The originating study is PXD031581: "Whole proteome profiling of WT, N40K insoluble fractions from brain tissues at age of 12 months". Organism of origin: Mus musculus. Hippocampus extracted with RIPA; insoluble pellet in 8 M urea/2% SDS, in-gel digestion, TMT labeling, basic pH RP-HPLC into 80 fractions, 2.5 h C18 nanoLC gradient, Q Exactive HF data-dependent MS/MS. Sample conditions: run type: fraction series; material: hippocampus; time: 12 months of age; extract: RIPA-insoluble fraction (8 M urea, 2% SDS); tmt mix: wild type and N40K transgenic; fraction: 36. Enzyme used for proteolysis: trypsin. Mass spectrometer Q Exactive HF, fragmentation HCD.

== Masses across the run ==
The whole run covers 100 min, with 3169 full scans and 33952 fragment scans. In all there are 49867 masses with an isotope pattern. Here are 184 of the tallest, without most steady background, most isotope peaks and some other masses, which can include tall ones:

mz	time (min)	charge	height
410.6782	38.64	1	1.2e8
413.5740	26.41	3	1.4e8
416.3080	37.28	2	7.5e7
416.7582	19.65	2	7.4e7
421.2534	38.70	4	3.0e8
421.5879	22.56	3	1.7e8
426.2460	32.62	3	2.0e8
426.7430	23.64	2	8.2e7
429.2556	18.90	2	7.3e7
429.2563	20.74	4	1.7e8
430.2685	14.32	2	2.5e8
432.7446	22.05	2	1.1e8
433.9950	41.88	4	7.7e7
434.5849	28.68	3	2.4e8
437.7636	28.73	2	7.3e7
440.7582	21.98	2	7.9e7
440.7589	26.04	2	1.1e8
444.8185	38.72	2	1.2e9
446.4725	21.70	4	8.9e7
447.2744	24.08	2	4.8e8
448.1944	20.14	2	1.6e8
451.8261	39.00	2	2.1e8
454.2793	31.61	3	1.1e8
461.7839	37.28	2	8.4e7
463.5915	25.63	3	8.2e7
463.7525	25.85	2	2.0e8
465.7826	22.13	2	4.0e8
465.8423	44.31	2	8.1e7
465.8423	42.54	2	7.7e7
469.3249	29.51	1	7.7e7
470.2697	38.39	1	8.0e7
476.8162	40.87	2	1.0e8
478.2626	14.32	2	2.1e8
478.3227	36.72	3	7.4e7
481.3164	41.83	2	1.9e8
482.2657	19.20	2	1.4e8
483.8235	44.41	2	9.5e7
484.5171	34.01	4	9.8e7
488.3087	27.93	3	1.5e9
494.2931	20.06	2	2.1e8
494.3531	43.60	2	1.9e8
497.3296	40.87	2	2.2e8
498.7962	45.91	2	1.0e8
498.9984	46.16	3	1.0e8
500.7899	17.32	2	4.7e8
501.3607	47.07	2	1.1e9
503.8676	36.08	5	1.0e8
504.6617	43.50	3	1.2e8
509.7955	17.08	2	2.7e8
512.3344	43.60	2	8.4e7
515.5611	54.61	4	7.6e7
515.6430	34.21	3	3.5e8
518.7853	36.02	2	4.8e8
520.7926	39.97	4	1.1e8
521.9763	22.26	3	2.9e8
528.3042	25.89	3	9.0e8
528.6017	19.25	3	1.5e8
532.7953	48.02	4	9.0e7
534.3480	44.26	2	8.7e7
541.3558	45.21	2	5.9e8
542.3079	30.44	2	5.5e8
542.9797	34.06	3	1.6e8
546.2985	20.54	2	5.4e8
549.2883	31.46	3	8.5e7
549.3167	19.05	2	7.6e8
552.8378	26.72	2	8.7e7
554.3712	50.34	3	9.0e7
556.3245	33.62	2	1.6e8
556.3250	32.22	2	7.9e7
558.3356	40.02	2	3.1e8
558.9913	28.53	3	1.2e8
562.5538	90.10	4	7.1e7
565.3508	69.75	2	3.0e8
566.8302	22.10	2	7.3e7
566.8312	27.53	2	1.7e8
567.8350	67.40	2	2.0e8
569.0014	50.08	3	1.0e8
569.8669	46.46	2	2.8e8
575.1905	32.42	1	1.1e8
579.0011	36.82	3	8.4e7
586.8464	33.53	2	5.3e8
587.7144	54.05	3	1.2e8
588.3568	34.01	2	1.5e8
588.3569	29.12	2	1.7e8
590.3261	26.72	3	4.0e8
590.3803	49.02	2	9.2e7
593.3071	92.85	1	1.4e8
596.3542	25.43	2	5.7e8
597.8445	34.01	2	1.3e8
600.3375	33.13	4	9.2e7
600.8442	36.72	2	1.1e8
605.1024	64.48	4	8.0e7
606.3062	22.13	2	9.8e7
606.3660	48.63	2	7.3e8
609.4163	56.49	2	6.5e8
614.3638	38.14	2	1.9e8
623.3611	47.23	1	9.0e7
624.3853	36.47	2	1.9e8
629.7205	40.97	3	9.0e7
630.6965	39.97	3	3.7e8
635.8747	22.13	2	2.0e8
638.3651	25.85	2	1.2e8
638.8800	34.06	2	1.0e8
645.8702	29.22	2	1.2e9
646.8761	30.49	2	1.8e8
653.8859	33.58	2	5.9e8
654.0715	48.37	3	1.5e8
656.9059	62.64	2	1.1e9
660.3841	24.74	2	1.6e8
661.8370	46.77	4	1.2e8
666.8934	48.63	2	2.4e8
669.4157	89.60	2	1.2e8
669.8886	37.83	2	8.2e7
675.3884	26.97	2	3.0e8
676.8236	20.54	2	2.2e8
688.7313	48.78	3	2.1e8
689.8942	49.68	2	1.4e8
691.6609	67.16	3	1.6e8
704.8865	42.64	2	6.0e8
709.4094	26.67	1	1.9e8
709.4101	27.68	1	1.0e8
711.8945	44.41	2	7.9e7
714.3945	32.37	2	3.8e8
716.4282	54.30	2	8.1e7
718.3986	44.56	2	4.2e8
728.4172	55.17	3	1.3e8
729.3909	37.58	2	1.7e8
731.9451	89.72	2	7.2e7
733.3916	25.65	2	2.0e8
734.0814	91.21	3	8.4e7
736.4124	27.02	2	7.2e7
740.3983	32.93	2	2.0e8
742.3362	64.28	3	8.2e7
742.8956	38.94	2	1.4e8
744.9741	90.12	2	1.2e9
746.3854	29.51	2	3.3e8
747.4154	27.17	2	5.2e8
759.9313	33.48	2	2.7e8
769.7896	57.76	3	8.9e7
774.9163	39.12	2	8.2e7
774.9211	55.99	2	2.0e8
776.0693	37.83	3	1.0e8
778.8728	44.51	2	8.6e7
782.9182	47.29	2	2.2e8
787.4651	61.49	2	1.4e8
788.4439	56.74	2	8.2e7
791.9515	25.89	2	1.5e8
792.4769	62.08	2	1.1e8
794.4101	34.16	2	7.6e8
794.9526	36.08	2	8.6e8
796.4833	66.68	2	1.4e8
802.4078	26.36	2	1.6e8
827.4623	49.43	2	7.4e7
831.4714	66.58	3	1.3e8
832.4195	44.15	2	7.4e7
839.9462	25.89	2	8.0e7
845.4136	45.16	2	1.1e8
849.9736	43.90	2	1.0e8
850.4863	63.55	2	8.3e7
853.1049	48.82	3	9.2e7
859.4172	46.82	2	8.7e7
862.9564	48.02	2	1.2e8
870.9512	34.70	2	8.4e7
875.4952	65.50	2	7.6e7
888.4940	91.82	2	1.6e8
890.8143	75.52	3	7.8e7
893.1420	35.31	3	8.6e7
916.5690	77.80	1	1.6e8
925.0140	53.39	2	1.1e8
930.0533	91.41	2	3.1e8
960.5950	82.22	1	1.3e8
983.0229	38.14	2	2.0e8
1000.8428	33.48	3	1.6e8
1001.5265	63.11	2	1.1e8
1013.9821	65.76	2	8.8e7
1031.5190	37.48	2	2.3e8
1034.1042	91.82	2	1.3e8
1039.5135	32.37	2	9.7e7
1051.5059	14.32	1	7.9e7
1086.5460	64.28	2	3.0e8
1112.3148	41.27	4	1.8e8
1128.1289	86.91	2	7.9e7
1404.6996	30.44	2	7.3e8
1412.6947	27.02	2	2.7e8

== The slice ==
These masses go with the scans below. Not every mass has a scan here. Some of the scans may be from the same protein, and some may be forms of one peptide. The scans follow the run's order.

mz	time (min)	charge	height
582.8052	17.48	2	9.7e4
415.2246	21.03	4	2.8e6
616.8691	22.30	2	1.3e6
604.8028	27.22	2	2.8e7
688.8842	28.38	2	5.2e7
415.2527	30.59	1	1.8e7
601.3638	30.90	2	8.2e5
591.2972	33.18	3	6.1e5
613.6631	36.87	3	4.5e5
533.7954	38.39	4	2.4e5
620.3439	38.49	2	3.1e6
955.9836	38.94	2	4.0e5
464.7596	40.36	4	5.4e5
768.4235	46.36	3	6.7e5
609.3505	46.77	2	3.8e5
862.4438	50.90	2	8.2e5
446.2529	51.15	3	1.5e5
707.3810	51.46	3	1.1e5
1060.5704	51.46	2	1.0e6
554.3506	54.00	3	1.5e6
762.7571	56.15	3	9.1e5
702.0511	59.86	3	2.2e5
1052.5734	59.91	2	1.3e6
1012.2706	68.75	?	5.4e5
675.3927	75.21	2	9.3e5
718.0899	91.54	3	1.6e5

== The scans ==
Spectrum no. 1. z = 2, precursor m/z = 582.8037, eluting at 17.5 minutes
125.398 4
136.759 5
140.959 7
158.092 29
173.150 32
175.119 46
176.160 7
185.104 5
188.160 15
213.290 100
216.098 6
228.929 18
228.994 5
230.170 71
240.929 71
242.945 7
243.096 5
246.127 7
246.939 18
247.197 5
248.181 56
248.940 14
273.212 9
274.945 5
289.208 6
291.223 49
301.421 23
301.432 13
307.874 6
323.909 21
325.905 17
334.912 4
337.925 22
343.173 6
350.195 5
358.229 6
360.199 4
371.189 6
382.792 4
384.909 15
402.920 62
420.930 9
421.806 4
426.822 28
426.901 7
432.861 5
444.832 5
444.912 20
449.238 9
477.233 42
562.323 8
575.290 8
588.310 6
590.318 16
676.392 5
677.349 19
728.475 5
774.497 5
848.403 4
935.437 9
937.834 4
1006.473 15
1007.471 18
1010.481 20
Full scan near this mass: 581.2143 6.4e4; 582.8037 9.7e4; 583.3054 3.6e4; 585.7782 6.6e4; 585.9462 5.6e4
Suggested sequence: [TMT6plex]-SC[Carbamidomethyl]LSQQGR, 0.98
Ions assigned:
ion	m/z
y1-NH3	158.092
y1	175.119
intact tag	230.170
a1	289.208
y3-NH3	343.173
y3	360.199
a2	449.238
b2	477.233
a3	562.323
y5	575.290
b3	590.318
b4	677.349
y7	848.403

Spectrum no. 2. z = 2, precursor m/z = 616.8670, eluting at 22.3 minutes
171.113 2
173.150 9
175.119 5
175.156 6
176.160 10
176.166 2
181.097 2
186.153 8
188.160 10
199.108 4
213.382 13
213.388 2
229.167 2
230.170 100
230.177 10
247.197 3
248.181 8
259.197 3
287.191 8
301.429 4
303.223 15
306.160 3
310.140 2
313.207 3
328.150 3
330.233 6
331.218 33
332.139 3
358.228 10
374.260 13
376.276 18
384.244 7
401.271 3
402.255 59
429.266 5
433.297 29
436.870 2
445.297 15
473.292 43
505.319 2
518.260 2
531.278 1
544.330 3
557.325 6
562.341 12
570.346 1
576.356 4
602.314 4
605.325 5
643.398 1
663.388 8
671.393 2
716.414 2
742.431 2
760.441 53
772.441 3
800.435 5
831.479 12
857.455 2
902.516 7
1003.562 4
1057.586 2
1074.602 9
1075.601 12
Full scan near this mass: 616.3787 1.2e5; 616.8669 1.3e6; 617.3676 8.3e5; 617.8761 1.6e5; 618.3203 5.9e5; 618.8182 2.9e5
Suggested sequence: [TMT6plex]-TAAPTEGK[TMT6plex], 0.99
Ions assigned:
ion	m/z
PT-CO internal	171.113
PT-H2O internal	181.097
PT internal	199.108
intact tag	230.170
a1	303.223
PTE-H2O internal	310.140
PTE internal	328.150
b1	331.218
a2	374.260
y1	376.276
b2-H2O	384.244
b2	402.255
y2	433.297
a3	445.297
b3	473.292
y3-H2O	544.330
y3	562.341
b4	570.346
a5	643.398
y4	663.388
b5	671.393
y5-H2O	742.431
y5	760.441
a6	772.441
b6	800.435
y6	831.479
b7	857.455
y7	902.516

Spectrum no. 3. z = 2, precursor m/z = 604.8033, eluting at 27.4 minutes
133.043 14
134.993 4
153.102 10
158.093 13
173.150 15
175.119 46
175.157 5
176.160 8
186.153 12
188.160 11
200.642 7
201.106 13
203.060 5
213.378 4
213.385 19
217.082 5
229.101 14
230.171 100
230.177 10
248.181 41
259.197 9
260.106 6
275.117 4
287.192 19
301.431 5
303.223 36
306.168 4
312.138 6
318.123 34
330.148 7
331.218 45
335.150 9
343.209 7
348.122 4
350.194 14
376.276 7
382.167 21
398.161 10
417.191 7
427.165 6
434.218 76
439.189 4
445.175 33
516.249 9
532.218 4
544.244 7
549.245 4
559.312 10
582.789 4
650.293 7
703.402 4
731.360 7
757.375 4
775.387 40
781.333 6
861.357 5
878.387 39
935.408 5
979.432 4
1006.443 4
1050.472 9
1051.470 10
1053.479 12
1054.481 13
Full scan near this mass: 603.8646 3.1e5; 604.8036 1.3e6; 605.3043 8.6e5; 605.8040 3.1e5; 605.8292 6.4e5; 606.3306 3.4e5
Suggested sequence: [TMT6plex]-TPMTDVC[Carbamidomethyl]R, 0.99
Ions assigned:
ion	m/z
C(cam) immonium	133.043
y1-NH3	158.093
y1	175.119
PM-CO internal	201.106
TD internal	217.082
PM internal	229.101
intact tag	230.171
VC[Carbamidomethyl] internal	260.106
a1	303.223
PMT-H2O internal	312.138
y2-NH3	318.123
PMT internal	330.148
b1	331.218
y2	335.150
MTD internal	348.122
y6-H2O++	382.167
y3-NH3	417.191
y3	434.218
PMTD internal	445.175
y4-NH3	532.218
PMTDV internal	544.244
y4	549.245
b3	559.312
y5	650.293
b5-H2O	757.375
b5	775.387
y6	781.333
y7-NH3	861.357
y7	878.387

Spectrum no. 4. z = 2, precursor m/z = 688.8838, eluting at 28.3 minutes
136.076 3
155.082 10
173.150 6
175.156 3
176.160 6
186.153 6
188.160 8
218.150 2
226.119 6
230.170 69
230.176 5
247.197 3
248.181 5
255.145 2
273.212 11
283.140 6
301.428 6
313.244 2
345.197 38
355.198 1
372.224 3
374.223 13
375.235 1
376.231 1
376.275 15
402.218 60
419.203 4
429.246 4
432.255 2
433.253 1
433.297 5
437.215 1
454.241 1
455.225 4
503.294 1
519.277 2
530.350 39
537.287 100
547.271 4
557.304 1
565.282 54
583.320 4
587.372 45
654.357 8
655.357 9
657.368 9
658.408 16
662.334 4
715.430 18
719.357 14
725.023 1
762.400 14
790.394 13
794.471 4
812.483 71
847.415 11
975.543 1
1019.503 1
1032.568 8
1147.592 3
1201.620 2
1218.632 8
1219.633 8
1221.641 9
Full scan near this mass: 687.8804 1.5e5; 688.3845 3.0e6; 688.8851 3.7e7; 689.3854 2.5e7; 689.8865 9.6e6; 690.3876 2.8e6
Suggested sequence: [TMT6plex]-DGYPGAGPGK[TMT6plex], 0.99
Ions assigned:
ion	m/z
Y immonium	136.076
PG internal	155.082
PGA internal	226.119
intact tag	230.170
PGAG internal	283.140
b1	345.197
a2	374.223
y1	376.275
b2	402.218
y2	433.297
PGAGPG internal	437.215
y3	530.350
a3	537.287
b3-H2O	547.271
b3	565.282
y4	587.372
y5	658.408
b4	662.334
y6	715.430
b5	719.357
a6	762.400
b6	790.394
y7	812.483
b7	847.415
y8	975.543
y9	1032.568

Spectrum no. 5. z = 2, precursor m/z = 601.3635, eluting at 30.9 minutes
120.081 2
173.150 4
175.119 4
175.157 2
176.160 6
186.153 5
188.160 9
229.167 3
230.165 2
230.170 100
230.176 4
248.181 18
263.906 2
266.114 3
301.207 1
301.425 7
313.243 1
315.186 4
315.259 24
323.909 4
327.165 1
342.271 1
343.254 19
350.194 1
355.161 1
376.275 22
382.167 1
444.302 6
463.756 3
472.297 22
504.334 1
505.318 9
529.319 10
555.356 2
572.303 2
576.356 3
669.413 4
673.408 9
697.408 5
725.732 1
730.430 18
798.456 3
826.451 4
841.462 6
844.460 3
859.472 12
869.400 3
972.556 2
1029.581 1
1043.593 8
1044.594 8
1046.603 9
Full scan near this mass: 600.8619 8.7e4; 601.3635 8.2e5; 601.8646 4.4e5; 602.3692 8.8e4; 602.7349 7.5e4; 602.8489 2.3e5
Suggested sequence: [TMT6plex]-IEGPAEK[TMT6plex], 0.99
Ions assigned:
ion	m/z
intact tag	230.170
a1	315.259
b1	343.254
EGPA internal	355.161
y1	376.275
a2	444.302
b2	472.297
y2	505.318
b3	529.319
y3	576.356
a5	669.413
y4	673.408
b5	697.408
y5	730.430
a6	798.456
b6	826.451
y6-H2O	841.462
y6	859.472

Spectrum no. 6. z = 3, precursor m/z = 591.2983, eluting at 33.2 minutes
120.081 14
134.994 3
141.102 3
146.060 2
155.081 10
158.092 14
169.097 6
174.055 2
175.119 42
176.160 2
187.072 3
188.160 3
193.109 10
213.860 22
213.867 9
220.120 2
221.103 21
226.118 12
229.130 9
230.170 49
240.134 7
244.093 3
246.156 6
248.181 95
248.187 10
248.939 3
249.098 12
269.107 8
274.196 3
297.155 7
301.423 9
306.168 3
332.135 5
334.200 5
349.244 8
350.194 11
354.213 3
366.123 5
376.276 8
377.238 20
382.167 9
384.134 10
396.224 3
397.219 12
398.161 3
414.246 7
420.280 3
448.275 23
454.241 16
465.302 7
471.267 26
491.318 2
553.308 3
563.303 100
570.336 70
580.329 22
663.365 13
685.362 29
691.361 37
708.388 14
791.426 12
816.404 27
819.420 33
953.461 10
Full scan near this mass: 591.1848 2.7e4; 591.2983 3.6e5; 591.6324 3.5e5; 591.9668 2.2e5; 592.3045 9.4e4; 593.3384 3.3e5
Suggested sequence: [TMT6plex]-FADQQHMDVGPAAR, 0.99
Ions assigned:
ion	m/z
F immonium	120.081
PA-CO internal	141.102
GP internal	155.081
y1-NH3	158.092
PA internal	169.097
y1	175.119
AD internal	187.072
GPA internal	226.118
y2-NH3	229.130
intact tag	230.170
PAA internal	240.134
DQ internal	244.093
y2	246.156
HM internal	269.107
GPAA internal	297.155
a1	349.244
b1	377.238
HMD internal	384.134
y4-NH3	397.219
y4	414.246
a2	420.280
b2	448.275
y5-NH3	454.241
y5	471.267
y6-NH3	553.308
b3	563.303
y6	570.336
a4	663.365
y7	685.362
b4	691.361
a5	791.426
y8	816.404
b5	819.420
y9	953.461

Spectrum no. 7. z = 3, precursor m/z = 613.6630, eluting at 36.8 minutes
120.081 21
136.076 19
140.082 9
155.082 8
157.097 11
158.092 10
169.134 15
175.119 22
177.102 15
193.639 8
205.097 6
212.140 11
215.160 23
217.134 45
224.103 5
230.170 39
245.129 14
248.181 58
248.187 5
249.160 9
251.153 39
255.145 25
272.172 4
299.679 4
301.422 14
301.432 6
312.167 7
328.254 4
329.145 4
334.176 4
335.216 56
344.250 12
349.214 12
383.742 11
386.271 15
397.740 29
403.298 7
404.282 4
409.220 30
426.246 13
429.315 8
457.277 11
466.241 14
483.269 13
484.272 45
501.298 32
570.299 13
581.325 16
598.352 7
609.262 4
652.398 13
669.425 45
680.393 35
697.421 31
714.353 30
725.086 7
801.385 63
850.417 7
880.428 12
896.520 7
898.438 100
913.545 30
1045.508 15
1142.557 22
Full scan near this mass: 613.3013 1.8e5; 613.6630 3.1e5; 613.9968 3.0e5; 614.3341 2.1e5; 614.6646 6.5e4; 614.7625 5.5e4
Suggested sequence: [TMT6plex]-RDPVPFPSGSSGPGPR, 0.99
Ions assigned:
ion	m/z
F immonium	120.081
GP internal	155.082
y1-NH3	158.092
y1	175.119
b1++	193.639
PF-CO internal	217.134
intact tag	230.170
PF internal	245.129
b2++	251.153
y2-NH3	255.145
y2	272.172
b3++	299.679
y3-NH3	312.167
PSGS internal	329.145
b4++	349.214
b1	386.271
b5++	397.740
y4-NH3	409.220
y4	426.246
y5-NH3	466.241
y5	483.269
b2-NH3	484.272
b2	501.298
y6	570.299
b3-NH3	581.325
b3	598.352
a4	669.425
b4-NH3	680.393
b4	697.421
y8	714.353
y9	801.385
y10-H2O	880.428
y10	898.438
y11	1045.508
y12	1142.557

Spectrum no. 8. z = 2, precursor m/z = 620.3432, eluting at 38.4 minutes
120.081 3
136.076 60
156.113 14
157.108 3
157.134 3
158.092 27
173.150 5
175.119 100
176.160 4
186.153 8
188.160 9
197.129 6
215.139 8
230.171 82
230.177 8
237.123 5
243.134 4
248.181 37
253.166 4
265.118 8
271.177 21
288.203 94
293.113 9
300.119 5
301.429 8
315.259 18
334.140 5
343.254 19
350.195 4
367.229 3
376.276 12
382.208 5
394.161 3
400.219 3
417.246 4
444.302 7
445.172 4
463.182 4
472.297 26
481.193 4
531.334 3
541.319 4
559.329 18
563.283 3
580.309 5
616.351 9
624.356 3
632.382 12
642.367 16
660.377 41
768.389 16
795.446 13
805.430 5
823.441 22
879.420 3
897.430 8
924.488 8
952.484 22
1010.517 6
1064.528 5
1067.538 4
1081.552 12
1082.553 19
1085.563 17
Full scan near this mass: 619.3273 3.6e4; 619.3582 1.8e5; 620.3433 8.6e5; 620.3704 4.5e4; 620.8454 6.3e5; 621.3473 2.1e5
Suggested sequence: [TMT6plex]-LESTYEIR, 0.99
Ions assigned:
ion	m/z
Y immonium	136.076
y1-H2O	157.108
y1-NH3	158.092
y1	175.119
EI-CO internal	215.139
intact tag	230.171
TY-CO internal	237.123
EI internal	243.134
TY internal	265.118
y2-NH3	271.177
y2	288.203
YE internal	293.113
a1	315.259
b1	343.254
TYE internal	394.161
y3-NH3	400.219
y3	417.246
a2	444.302
b2	472.297
ESTY internal	481.193
a3	531.334
b3-H2O	541.319
b3	559.329
y4-NH3	563.283
y4	580.309
a4	632.382
b4-H2O	642.367
b4	660.377
y6	768.389
a5	795.446
b5-H2O	805.430
b5	823.441
y7-H2O	879.420
y7	897.430
a6	924.488
b6	952.484

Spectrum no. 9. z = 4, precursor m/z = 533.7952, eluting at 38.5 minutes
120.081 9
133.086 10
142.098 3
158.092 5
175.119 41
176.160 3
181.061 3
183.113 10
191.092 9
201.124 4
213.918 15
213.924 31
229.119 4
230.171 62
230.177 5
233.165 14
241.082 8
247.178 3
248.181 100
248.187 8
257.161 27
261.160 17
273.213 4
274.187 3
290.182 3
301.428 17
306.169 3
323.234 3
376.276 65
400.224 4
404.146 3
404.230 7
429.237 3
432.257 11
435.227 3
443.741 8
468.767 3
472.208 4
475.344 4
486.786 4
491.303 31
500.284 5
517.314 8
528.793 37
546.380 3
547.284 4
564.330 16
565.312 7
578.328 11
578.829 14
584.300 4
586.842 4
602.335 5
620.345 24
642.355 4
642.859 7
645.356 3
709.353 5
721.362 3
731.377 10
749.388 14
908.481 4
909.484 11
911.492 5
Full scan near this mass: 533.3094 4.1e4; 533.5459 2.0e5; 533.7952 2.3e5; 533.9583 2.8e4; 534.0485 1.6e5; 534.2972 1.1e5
Suggested sequence: [TMT6plex]-REFHSIGVQVEEDK[TMT6plex] isolated at M+1, 0.99
Ions assigned:
ion	m/z
F immonium	120.081
intact tag	230.171
y1	376.276
b4++	400.224
b5-NH3++	435.227
b5++	443.741
y2	491.303
b6++	500.284
b7++	528.793
b8++	578.328
b8++ iso1	578.829
y3-H2O	602.335
y3	620.345
b9++	642.355
b9++ iso1	642.859
b3-NH3	645.356
y4-H2O	731.377
y4	749.388

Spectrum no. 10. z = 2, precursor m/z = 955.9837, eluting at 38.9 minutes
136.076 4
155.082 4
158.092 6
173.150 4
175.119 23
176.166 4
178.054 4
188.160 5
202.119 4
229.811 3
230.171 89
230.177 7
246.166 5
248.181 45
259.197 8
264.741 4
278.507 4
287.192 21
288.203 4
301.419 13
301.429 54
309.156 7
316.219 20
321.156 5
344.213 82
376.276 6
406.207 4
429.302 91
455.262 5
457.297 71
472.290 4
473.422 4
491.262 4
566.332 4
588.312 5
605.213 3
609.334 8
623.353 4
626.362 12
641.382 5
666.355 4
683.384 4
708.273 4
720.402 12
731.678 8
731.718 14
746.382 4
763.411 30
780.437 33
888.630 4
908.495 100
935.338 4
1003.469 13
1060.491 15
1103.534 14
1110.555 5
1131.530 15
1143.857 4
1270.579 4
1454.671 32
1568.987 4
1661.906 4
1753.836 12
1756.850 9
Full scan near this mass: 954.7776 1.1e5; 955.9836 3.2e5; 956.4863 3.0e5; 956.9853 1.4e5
Suggested sequence: [TMT6plex]-GGLPSC[Carbamidomethyl]SDGAPGPGPSLR, 0.99
Ions assigned:
ion	m/z
PG internal	155.082
y1-NH3	158.092
y1	175.119
intact tag	230.171
a1	259.197
b1	287.192
y2	288.203
PGPG internal	309.156
a2	316.219
b2	344.213
PGPGP internal	406.207
a3	429.302
y4-NH3	455.262
b3	457.297
y4	472.290
y6-NH3	609.334
y6	626.362
b5	641.382
y7-NH3	666.355
y7	683.384
y8-NH3	763.411
y8	780.437
y10	908.495
b8	1003.469
b9	1060.491
a10	1103.534
y12	1110.555
b10	1131.530
y13	1270.579
y15	1454.671

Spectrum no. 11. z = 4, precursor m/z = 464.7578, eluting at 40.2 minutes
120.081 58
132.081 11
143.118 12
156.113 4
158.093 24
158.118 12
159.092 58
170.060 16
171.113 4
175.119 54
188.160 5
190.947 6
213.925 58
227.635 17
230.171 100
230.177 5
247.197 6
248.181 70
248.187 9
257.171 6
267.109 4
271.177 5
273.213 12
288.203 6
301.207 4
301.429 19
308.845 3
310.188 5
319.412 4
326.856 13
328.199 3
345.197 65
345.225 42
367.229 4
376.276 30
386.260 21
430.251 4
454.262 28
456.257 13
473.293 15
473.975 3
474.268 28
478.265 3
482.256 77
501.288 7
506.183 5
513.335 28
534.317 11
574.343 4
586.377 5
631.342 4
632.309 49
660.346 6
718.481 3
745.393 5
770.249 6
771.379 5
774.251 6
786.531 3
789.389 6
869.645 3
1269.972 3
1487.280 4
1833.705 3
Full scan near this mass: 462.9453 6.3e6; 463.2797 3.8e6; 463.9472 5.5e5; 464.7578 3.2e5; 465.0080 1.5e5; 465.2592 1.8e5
Suggested sequence: [TMT6plex]-DHIK[TMT6plex]DEWEGLR, 0.99
Ions assigned:
ion	m/z
y1-NH3	158.093
W immonium	159.092
y1	175.119
intact tag	230.171
y2-NH3	271.177
y2	288.203
y3-NH3	328.199
b1	345.197
y3	345.225
a2	454.262
y4-H2O	456.257
y4	474.268
b2	482.256
b5++	534.317
IK[TMT6plex]D internal	586.377
y8++	631.342
y5	660.346
y6-H2O	771.379
y6	789.389

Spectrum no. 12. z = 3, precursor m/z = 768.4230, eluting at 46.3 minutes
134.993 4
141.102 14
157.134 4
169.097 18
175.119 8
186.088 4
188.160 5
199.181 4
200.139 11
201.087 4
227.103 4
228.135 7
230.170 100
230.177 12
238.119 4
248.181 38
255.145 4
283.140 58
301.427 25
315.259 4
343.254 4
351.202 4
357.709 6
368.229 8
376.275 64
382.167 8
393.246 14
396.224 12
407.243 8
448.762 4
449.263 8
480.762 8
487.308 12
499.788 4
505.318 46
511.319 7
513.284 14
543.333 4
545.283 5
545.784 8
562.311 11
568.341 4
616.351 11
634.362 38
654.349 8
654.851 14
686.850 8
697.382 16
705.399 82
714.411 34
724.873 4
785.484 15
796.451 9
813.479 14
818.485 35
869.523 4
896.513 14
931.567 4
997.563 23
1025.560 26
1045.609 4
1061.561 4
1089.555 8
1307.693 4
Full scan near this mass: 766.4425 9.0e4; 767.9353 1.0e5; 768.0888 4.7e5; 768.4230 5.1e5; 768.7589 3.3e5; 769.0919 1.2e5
Suggested sequence: [TMT6plex]-RAAGEVM[Oxidation]EPANLLAEEK[TMT6plex] isolated at M+1, 0.99
Ions assigned:
ion	m/z
PA-CO internal	141.102
PA internal	169.097
AN internal	186.088
NL-CO internal	200.139
AE internal	201.087
EP internal	227.103
NL internal	228.135
intact tag	230.170
PAN internal	283.140
b5++	357.709
y1	376.275
PANL internal	396.224
b6++	407.243
b7++	480.762
y2-H2O	487.308
y2	505.318
b3-NH3	511.319
b8++	545.283
b8++ iso1	545.784
b4-NH3	568.341
y3-H2O	616.351
y3	634.362
b5-NH3	697.382
y4	705.399
b5	714.411
a6	785.484
b6-NH3	796.451
b6	813.479
y5	818.485
b7-CH4SO	896.513
y6	931.567
b8-CH4SO	1025.560
y7	1045.609
a8	1061.561
b8	1089.555
b11-CH4SO	1307.693

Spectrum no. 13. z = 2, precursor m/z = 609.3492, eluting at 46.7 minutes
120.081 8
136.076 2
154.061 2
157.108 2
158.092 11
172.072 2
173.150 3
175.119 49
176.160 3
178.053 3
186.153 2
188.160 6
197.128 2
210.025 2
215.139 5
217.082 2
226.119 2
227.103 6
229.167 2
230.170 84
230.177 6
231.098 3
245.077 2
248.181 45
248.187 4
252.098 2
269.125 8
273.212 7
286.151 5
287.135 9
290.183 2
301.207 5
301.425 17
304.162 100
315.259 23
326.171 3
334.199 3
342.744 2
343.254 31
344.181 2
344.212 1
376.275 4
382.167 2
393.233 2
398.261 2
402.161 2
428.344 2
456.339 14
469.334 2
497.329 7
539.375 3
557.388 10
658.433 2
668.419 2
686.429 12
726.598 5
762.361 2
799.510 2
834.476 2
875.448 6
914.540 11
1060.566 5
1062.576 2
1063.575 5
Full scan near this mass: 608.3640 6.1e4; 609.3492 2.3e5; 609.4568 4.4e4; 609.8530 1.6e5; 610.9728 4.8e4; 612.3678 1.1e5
Suggested sequence: [TMT6plex]-IITELDER, 0.99
Ions assigned:
ion	m/z
y1-H2O	157.108
y1-NH3	158.092
y1	175.119
IT-H2O internal	197.128
IT internal	215.139
DE-CO internal	217.082
intact tag	230.170
TE internal	231.098
DE internal	245.077
y2-H2O	286.151
y2-NH3	287.135
y2	304.162
a1	315.259
ITE-H2O internal	326.171
b1	343.254
ITE internal	344.181
y3-NH3	402.161
a2	428.344
b2	456.339
b3-H2O	539.375
b3	557.388
a4	658.433
b4-H2O	668.419
b4	686.429
y6	762.361
b5	799.510
y7	875.448
b6	914.540

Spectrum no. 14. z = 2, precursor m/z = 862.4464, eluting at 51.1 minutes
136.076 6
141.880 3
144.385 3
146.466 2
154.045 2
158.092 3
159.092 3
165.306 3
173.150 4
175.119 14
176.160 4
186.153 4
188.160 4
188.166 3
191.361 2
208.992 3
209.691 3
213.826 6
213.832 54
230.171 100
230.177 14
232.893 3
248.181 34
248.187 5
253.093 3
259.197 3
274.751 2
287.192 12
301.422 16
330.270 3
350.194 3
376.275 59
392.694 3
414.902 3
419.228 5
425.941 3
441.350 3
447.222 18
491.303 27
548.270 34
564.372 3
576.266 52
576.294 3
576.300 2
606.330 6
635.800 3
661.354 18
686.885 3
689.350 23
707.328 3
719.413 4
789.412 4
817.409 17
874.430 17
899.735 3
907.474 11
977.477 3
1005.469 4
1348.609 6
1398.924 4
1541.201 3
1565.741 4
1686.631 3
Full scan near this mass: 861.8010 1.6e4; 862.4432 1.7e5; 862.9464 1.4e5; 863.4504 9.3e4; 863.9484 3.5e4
Suggested sequence: [TMT6plex]-GC[Carbamidomethyl]EIQGMLDDK[TMT6plex], 0.99
Ions assigned:
ion	m/z
intact tag	230.171
a1	259.197
b1	287.192
y1	376.275
a2	419.228
b2	447.222
y2	491.303
a3	548.270
b3	576.266
y3	606.330
a4	661.354
b4	689.350
y4	719.413
a5	789.412
b5	817.409
b6	874.430
y6	907.474
a7	977.477
b7	1005.469
b10	1348.609

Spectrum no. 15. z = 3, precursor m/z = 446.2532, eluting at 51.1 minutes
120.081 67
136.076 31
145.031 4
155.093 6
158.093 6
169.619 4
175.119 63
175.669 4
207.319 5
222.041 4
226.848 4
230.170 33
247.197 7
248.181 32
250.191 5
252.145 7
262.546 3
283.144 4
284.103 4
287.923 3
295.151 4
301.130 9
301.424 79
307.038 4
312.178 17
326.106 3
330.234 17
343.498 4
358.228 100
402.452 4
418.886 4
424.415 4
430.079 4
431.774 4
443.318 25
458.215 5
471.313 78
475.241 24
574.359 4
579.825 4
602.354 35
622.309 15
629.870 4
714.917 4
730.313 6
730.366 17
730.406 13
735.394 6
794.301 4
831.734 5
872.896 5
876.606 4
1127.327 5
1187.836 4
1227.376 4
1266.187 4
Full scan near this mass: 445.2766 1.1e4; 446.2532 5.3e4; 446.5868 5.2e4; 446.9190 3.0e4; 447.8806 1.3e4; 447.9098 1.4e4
Suggested sequence: [TMT6plex]-QLMLFYHR, 0.99
Ions assigned:
ion	m/z
F immonium	120.081
Y immonium	136.076
y1-NH3	158.093
y1	175.119
intact tag	230.170
y2-NH3	295.151
YH internal	301.130
y2	312.178
a1	330.234
b1	358.228
a2	443.318
y3-NH3	458.215
b2	471.313
y3	475.241
a3	574.359
b3	602.354
y4	622.309
y5	735.394

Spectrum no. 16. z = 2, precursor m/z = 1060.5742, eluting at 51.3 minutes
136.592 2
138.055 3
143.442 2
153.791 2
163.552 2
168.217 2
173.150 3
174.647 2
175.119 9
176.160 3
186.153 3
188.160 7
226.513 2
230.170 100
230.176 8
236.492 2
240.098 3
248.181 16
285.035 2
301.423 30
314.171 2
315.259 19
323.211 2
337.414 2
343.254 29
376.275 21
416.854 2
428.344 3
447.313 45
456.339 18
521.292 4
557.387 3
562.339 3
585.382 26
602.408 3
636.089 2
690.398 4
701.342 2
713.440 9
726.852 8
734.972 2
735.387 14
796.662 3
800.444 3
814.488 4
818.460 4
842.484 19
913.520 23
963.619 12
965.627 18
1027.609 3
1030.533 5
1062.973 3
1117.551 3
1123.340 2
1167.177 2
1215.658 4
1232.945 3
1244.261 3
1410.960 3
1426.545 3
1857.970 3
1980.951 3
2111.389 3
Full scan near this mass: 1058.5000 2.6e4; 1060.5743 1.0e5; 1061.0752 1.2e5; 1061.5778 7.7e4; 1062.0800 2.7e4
Suggested sequence: [TMT6plex]-LLEQEALM[Oxidation]EQQDAK[TMT6plex], 0.99
Ions assigned:
ion	m/z
intact tag	230.170
EAL internal	314.171
a1	315.259
b1	343.254
y1	376.275
a2	428.344
y2	447.313
b2	456.339
a3	557.387
y3	562.339
b3	585.382
y4	690.398
b4	713.440
y5-H2O	800.444
a5	814.488
y5	818.460
b5	842.484
b6	913.520
y7-CH4SO	1030.533

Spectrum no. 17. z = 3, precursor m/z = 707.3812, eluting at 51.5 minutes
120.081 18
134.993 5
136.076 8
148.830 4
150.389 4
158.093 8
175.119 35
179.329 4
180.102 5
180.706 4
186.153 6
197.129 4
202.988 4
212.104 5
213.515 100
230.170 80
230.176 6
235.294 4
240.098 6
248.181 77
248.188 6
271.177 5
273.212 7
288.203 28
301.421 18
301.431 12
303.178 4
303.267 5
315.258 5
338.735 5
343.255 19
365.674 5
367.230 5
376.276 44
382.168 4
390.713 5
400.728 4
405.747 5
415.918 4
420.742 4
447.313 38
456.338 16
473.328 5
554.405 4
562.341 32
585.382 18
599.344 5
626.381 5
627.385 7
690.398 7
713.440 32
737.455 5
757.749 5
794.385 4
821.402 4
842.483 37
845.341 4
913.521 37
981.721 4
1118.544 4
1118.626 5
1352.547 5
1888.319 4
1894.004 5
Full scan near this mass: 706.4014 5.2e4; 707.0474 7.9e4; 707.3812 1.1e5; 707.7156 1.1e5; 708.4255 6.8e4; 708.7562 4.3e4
Same neutral mass as scan 16, in a different charge state and at about the same time. The peaks in common include scan 16's b3, b4, b5, b6, y1, y2, y3 and y4.
Suggested sequence: [TMT6plex]-LLEQEALM[Oxidation]EQQDAK[TMT6plex], 0.99
Ions assigned:
ion	m/z
intact tag	230.170
a1	315.258
b1	343.255
y1	376.276
y5-H2O++	400.728
y2	447.313
b2	456.338
y3	562.341
b3	585.382
y4	690.398
b4	713.440
b5	842.483
b6	913.521

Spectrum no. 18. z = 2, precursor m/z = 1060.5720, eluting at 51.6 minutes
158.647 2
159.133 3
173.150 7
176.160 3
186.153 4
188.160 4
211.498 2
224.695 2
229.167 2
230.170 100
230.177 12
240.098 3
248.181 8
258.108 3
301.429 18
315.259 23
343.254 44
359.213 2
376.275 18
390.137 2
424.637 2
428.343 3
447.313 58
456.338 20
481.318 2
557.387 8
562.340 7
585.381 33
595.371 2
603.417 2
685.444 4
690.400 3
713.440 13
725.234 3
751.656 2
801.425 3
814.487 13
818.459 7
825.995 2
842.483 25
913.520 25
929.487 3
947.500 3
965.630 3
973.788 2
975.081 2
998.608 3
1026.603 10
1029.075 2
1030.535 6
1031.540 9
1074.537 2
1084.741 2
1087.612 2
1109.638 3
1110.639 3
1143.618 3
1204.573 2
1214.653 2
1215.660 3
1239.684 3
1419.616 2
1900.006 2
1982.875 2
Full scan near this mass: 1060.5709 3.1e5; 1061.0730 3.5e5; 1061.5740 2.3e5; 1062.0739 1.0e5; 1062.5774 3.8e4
Same precursor as scan 16 and at about the same time. Shared peaks include that scan's b4, b5, b6, y1, y2, y3, y4 and y5.
Suggested sequence: [TMT6plex]-LLEQEALM[Oxidation]EQQDAK[TMT6plex], 0.99
Ions assigned:
ion	m/z
intact tag	230.170
EQ-H2O internal	240.098
EQ internal	258.108
a1	315.259
b1	343.254
y1	376.275
a2	428.343
y2	447.313
b2	456.338
a3	557.387
y3	562.340
b3	585.381
a4	685.444
y4	690.400
b4	713.440
y5-NH3	801.425
a5	814.487
y5	818.459
b5	842.483
b6	913.520
y6-H2O	929.487
y6	947.500
a7	998.608
b7	1026.603
y7-CH4SO	1030.535
b8-CH4SO	1109.638
b8-CH4SO iso1	1110.639
y8-CH4SO	1143.618
y9-CH4SO	1214.653
y9-CH4SO iso1	1215.660

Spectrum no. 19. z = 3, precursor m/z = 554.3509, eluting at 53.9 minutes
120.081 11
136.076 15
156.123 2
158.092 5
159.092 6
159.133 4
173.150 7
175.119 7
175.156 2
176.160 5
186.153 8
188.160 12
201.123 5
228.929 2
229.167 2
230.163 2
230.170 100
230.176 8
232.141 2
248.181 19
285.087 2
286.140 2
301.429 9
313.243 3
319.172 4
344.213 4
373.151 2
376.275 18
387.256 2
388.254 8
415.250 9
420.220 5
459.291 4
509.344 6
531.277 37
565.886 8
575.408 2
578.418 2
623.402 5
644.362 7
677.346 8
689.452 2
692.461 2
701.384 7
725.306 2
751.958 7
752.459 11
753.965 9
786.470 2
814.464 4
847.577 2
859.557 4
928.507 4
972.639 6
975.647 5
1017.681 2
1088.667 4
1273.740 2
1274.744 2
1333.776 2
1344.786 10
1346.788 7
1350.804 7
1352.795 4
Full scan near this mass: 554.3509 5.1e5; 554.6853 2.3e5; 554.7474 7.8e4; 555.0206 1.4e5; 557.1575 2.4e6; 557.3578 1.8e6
Suggested sequence: [TMT6plex]-WDLGLNK[TMT6plex]K[TMT6plex], 0.99
Ions assigned:
ion	m/z
W immonium	159.092
intact tag	230.170
DLG internal	286.140
y1	376.275
a1	388.254
y5++	509.344
b2	531.277
y6++	565.886
y7++	623.402
b3	644.362
b4	701.384
a5	786.470
b5	814.464
y3	847.577
b6	928.507
y5	1017.681

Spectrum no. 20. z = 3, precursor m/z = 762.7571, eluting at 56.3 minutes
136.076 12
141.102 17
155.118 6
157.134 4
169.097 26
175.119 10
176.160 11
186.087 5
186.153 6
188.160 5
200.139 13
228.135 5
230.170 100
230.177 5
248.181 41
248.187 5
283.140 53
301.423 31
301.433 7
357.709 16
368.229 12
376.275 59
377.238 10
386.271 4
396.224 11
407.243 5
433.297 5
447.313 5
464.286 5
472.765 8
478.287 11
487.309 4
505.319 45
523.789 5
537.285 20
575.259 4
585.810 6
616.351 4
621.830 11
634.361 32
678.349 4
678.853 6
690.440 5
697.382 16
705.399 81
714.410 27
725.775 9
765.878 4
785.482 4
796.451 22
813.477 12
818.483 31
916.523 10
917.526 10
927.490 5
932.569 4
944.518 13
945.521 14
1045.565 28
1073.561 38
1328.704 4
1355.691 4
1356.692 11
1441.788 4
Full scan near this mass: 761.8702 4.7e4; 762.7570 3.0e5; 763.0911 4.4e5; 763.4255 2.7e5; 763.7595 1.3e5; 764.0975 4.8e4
Suggested sequence: [TMT6plex]-RAAGEVMEPANLLAEEK[TMT6plex], 0.99
Ions assigned:
ion	m/z
PA-CO internal	141.102
PA internal	169.097
AN internal	186.087
NL-CO internal	200.139
NL internal	228.135
intact tag	230.170
PAN internal	283.140
b5++	357.709
y1	376.275
b1	386.271
PANL internal	396.224
b6++	407.243
b7++	472.765
y2-H2O	487.309
y2	505.319
b8++	537.285
b9++	585.810
y3-H2O	616.351
y3	634.361
b11++	678.349
b11++ iso1	678.853
b5-NH3	697.382
y4	705.399
b5	714.410
a6	785.482
b6-NH3	796.451
b6	813.477
y5	818.483
a7	916.523
a7 iso1	917.526
b7-NH3	927.490
b7	944.518
b7 iso1	945.521
a8	1045.565
b8	1073.561
b11	1355.691

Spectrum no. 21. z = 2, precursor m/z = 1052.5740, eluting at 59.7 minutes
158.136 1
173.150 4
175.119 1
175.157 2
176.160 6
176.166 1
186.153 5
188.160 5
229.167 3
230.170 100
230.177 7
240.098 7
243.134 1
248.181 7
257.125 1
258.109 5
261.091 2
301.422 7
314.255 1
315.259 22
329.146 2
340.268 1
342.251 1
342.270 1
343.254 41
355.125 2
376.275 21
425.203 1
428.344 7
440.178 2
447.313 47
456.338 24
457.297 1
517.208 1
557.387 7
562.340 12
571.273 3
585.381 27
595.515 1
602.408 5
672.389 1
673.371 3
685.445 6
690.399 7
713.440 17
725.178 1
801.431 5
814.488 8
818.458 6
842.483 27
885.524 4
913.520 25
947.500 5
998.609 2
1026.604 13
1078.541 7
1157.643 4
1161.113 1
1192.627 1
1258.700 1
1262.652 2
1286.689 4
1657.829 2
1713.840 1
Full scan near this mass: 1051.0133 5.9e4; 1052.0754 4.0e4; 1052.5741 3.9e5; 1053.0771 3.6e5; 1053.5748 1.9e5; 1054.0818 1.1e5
Against scan 17, the neutral mass is about 15.99 Da lighter. Shared peaks include that scan's b3, b4, b5, b6, y1, y2, y3 and y4.
Suggested sequence: [TMT6plex]-LLEQEALMEQQDAK[TMT6plex], 0.99
Ions assigned:
ion	m/z
intact tag	230.170
EQ-H2O internal	240.098
LE internal	243.134
QQ internal	257.125
EQ internal	258.109
ME internal	261.091
a1	315.259
QEA internal	329.146
b1	343.254
y1	376.275
a2	428.344
y2	447.313
b2	456.338
MEQQ internal	517.208
a3	557.387
y3	562.340
b3	585.381
y4-H2O	672.389
y4-NH3	673.371
a4	685.445
y4	690.399
b4	713.440
y5-NH3	801.431
a5	814.488
y5	818.458
b5	842.483
a6	885.524
b6	913.520
y6	947.500
a7	998.609
b7	1026.604
y7	1078.541
b8	1157.643
a9	1258.700
y9	1262.652
b9	1286.689
b12	1657.829

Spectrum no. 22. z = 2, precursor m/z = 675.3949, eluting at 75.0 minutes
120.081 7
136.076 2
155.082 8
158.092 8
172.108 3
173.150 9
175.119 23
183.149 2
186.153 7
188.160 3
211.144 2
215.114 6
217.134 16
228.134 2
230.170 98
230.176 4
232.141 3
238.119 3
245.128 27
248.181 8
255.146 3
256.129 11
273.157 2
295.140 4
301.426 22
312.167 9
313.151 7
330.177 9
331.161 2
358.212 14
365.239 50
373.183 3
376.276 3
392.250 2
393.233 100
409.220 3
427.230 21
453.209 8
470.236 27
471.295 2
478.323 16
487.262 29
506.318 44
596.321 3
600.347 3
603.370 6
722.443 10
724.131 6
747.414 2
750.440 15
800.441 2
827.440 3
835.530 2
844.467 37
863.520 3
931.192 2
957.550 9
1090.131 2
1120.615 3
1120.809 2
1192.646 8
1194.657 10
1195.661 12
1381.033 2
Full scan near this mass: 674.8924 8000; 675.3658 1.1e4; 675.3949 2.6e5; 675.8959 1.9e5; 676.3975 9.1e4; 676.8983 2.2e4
Suggested sequence: [TMT6plex]-YIPFLPGTGR, 0.99
Ions assigned:
ion	m/z
F immonium	120.081
Y immonium	136.076
PG internal	155.082
y1-NH3	158.092
y1	175.119
IP-CO internal	183.149
IP internal	211.144
y2-NH3	215.114
PF-CO internal	217.134
intact tag	230.170
y2	232.141
PGT-H2O internal	238.119
PF internal	245.128
PGT internal	256.129
PGTG internal	313.151
IPF internal	358.212
a1	365.239
y4-NH3	373.183
b1	393.233
y5-NH3	470.236
IPFL internal	471.295
a2	478.323
y5	487.262
b2	506.318
y6	600.347
b3	603.370
a4	722.443
y7	747.414
b4	750.440
y8-NH3	827.440
a5	835.530
y8	844.467
b5	863.520
y9	957.550

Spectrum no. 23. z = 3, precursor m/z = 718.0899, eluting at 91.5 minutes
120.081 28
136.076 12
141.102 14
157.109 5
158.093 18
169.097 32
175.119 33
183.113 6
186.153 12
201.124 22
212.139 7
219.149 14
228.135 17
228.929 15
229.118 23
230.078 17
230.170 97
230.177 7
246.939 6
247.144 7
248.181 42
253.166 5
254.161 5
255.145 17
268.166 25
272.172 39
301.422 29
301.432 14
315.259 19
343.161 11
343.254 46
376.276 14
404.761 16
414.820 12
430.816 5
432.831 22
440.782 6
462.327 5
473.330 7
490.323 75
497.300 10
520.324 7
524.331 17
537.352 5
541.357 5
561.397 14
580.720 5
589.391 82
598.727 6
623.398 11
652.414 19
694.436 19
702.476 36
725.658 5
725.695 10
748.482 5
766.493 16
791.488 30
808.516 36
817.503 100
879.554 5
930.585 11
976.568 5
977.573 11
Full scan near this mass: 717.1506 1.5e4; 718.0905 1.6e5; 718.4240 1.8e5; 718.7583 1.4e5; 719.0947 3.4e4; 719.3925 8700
Suggested sequence: [TMT6plex]-LFVLDLNDNAPAVLRPR, 0.99
Ions assigned:
ion	m/z
F immonium	120.081
AP-CO internal	141.102
y1-H2O	157.109
y1-NH3	158.093
AP internal	169.097
y1	175.119
LD-CO internal	201.124
FV-CO internal	219.149
LN internal	228.135
LD internal	229.118
ND internal	230.078
intact tag	230.170
FV internal	247.144
y2-H2O	254.161
y2-NH3	255.145
PAV internal	268.166
y2	272.172
a1	315.259
DLN internal	343.161
b1	343.254
y7++	404.761
a2	462.327
b2	490.323
y9++	497.300
y4-NH3	524.331
PAVLR internal	537.352
y4	541.357
a3	561.397
b3	589.391
y5-NH3	623.398
y6-NH3	694.436
b4	702.476
y7-NH3	791.488
y7	808.516
b5	817.503
y8	879.554
b6	930.585
y9-NH3	976.568

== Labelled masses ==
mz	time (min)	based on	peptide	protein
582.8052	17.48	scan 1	[TMT6plex]-SC[Carbamidomethyl]LSQQGR	Nhsl1
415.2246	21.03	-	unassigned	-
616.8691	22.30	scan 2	[TMT6plex]-TAAPTEGK[TMT6plex]	Rbm15
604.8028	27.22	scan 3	[TMT6plex]-TPMTDVC[Carbamidomethyl]R	Lamb1
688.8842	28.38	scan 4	[TMT6plex]-DGYPGAGPGK[TMT6plex]	Dlgap3
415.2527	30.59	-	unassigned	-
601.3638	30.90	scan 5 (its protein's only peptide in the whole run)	[TMT6plex]-IEGPAEK[TMT6plex]	Cadps2 (or a close relative) (rests on one peptide)
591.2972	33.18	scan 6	[TMT6plex]-FADQQHMDVGPAAR	Dlgap3
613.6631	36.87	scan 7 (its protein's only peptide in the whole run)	[TMT6plex]-RDPVPFPSGSSGPGPR	Mbd2 (rests on one peptide)
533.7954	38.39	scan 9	[TMT6plex]-REFHSIGVQVEEDK[TMT6plex] isolated at M+1	Dlgap3
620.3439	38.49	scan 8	[TMT6plex]-LESTYEIR	Aqr
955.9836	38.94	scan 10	[TMT6plex]-GGLPSC[Carbamidomethyl]SDGAPGPGPSLR	Nhsl1
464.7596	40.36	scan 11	[TMT6plex]-DHIK[TMT6plex]DEWEGLR	Aqr
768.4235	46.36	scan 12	[TMT6plex]-RAAGEVM[Oxidation]EPANLLAEEK[TMT6plex] isolated at M+1	Atp6v1d
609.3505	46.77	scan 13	[TMT6plex]-IITELDER	Atp6v1d
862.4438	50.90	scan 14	[TMT6plex]-GC[Carbamidomethyl]EIQGMLDDK[TMT6plex]	Aqr
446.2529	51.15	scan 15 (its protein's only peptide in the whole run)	[TMT6plex]-QLMLFYHR	Cfap298 (rests on one peptide)
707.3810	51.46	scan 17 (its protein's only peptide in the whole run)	[TMT6plex]-LLEQEALM[Oxidation]EQQDAK[TMT6plex]	Fmnl2 (rests on one peptide)
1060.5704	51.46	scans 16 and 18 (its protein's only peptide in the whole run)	[TMT6plex]-LLEQEALM[Oxidation]EQQDAK[TMT6plex]	Fmnl2 (rests on one peptide)
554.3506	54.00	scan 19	[TMT6plex]-WDLGLNK[TMT6plex]K[TMT6plex]	Upf1
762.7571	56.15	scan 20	[TMT6plex]-RAAGEVMEPANLLAEEK[TMT6plex]	Atp6v1d
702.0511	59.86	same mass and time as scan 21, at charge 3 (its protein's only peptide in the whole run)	[TMT6plex]-LLEQEALMEQQDAK[TMT6plex]	Fmnl2 (rests on one peptide)
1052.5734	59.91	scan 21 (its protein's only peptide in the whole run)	[TMT6plex]-LLEQEALMEQQDAK[TMT6plex]	Fmnl2 (rests on one peptide)
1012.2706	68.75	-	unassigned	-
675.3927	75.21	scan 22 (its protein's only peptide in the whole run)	[TMT6plex]-YIPFLPGTGR	Cgnl1 (rests on one peptide)
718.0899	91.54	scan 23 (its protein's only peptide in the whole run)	[TMT6plex]-LFVLDLNDNAPAVLRPR	Pcdhgc4 (rests on one peptide)

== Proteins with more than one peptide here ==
- Scans 1 and 10: 2 peptides of NHS-like protein 1 (Nhsl1, Q8CAF4). These scans cover residues 1151-1168 and 1300-1307 of its 1587 residues.
- Scans 4, 6 and 9: 3 peptides of Disks large-associated protein 3 (Dlgap3, Q6PFD5). These scans cover residues 17-30, 340-349 and 651-664 of its 977 residues.
- Scans 8, 11 and 14: 3 peptides of RNA helicase aquarius (Aqr, Q8CFQ3). These scans cover residues 475-482, 547-557 and 594-604 of its 1481 residues.
- Scans 12, 13 and 20: 2 peptides of V-type proton ATPase subunit D (Atp6v1d, P57746). These scans cover residues 187-194 and 224-240 of its 247 residues.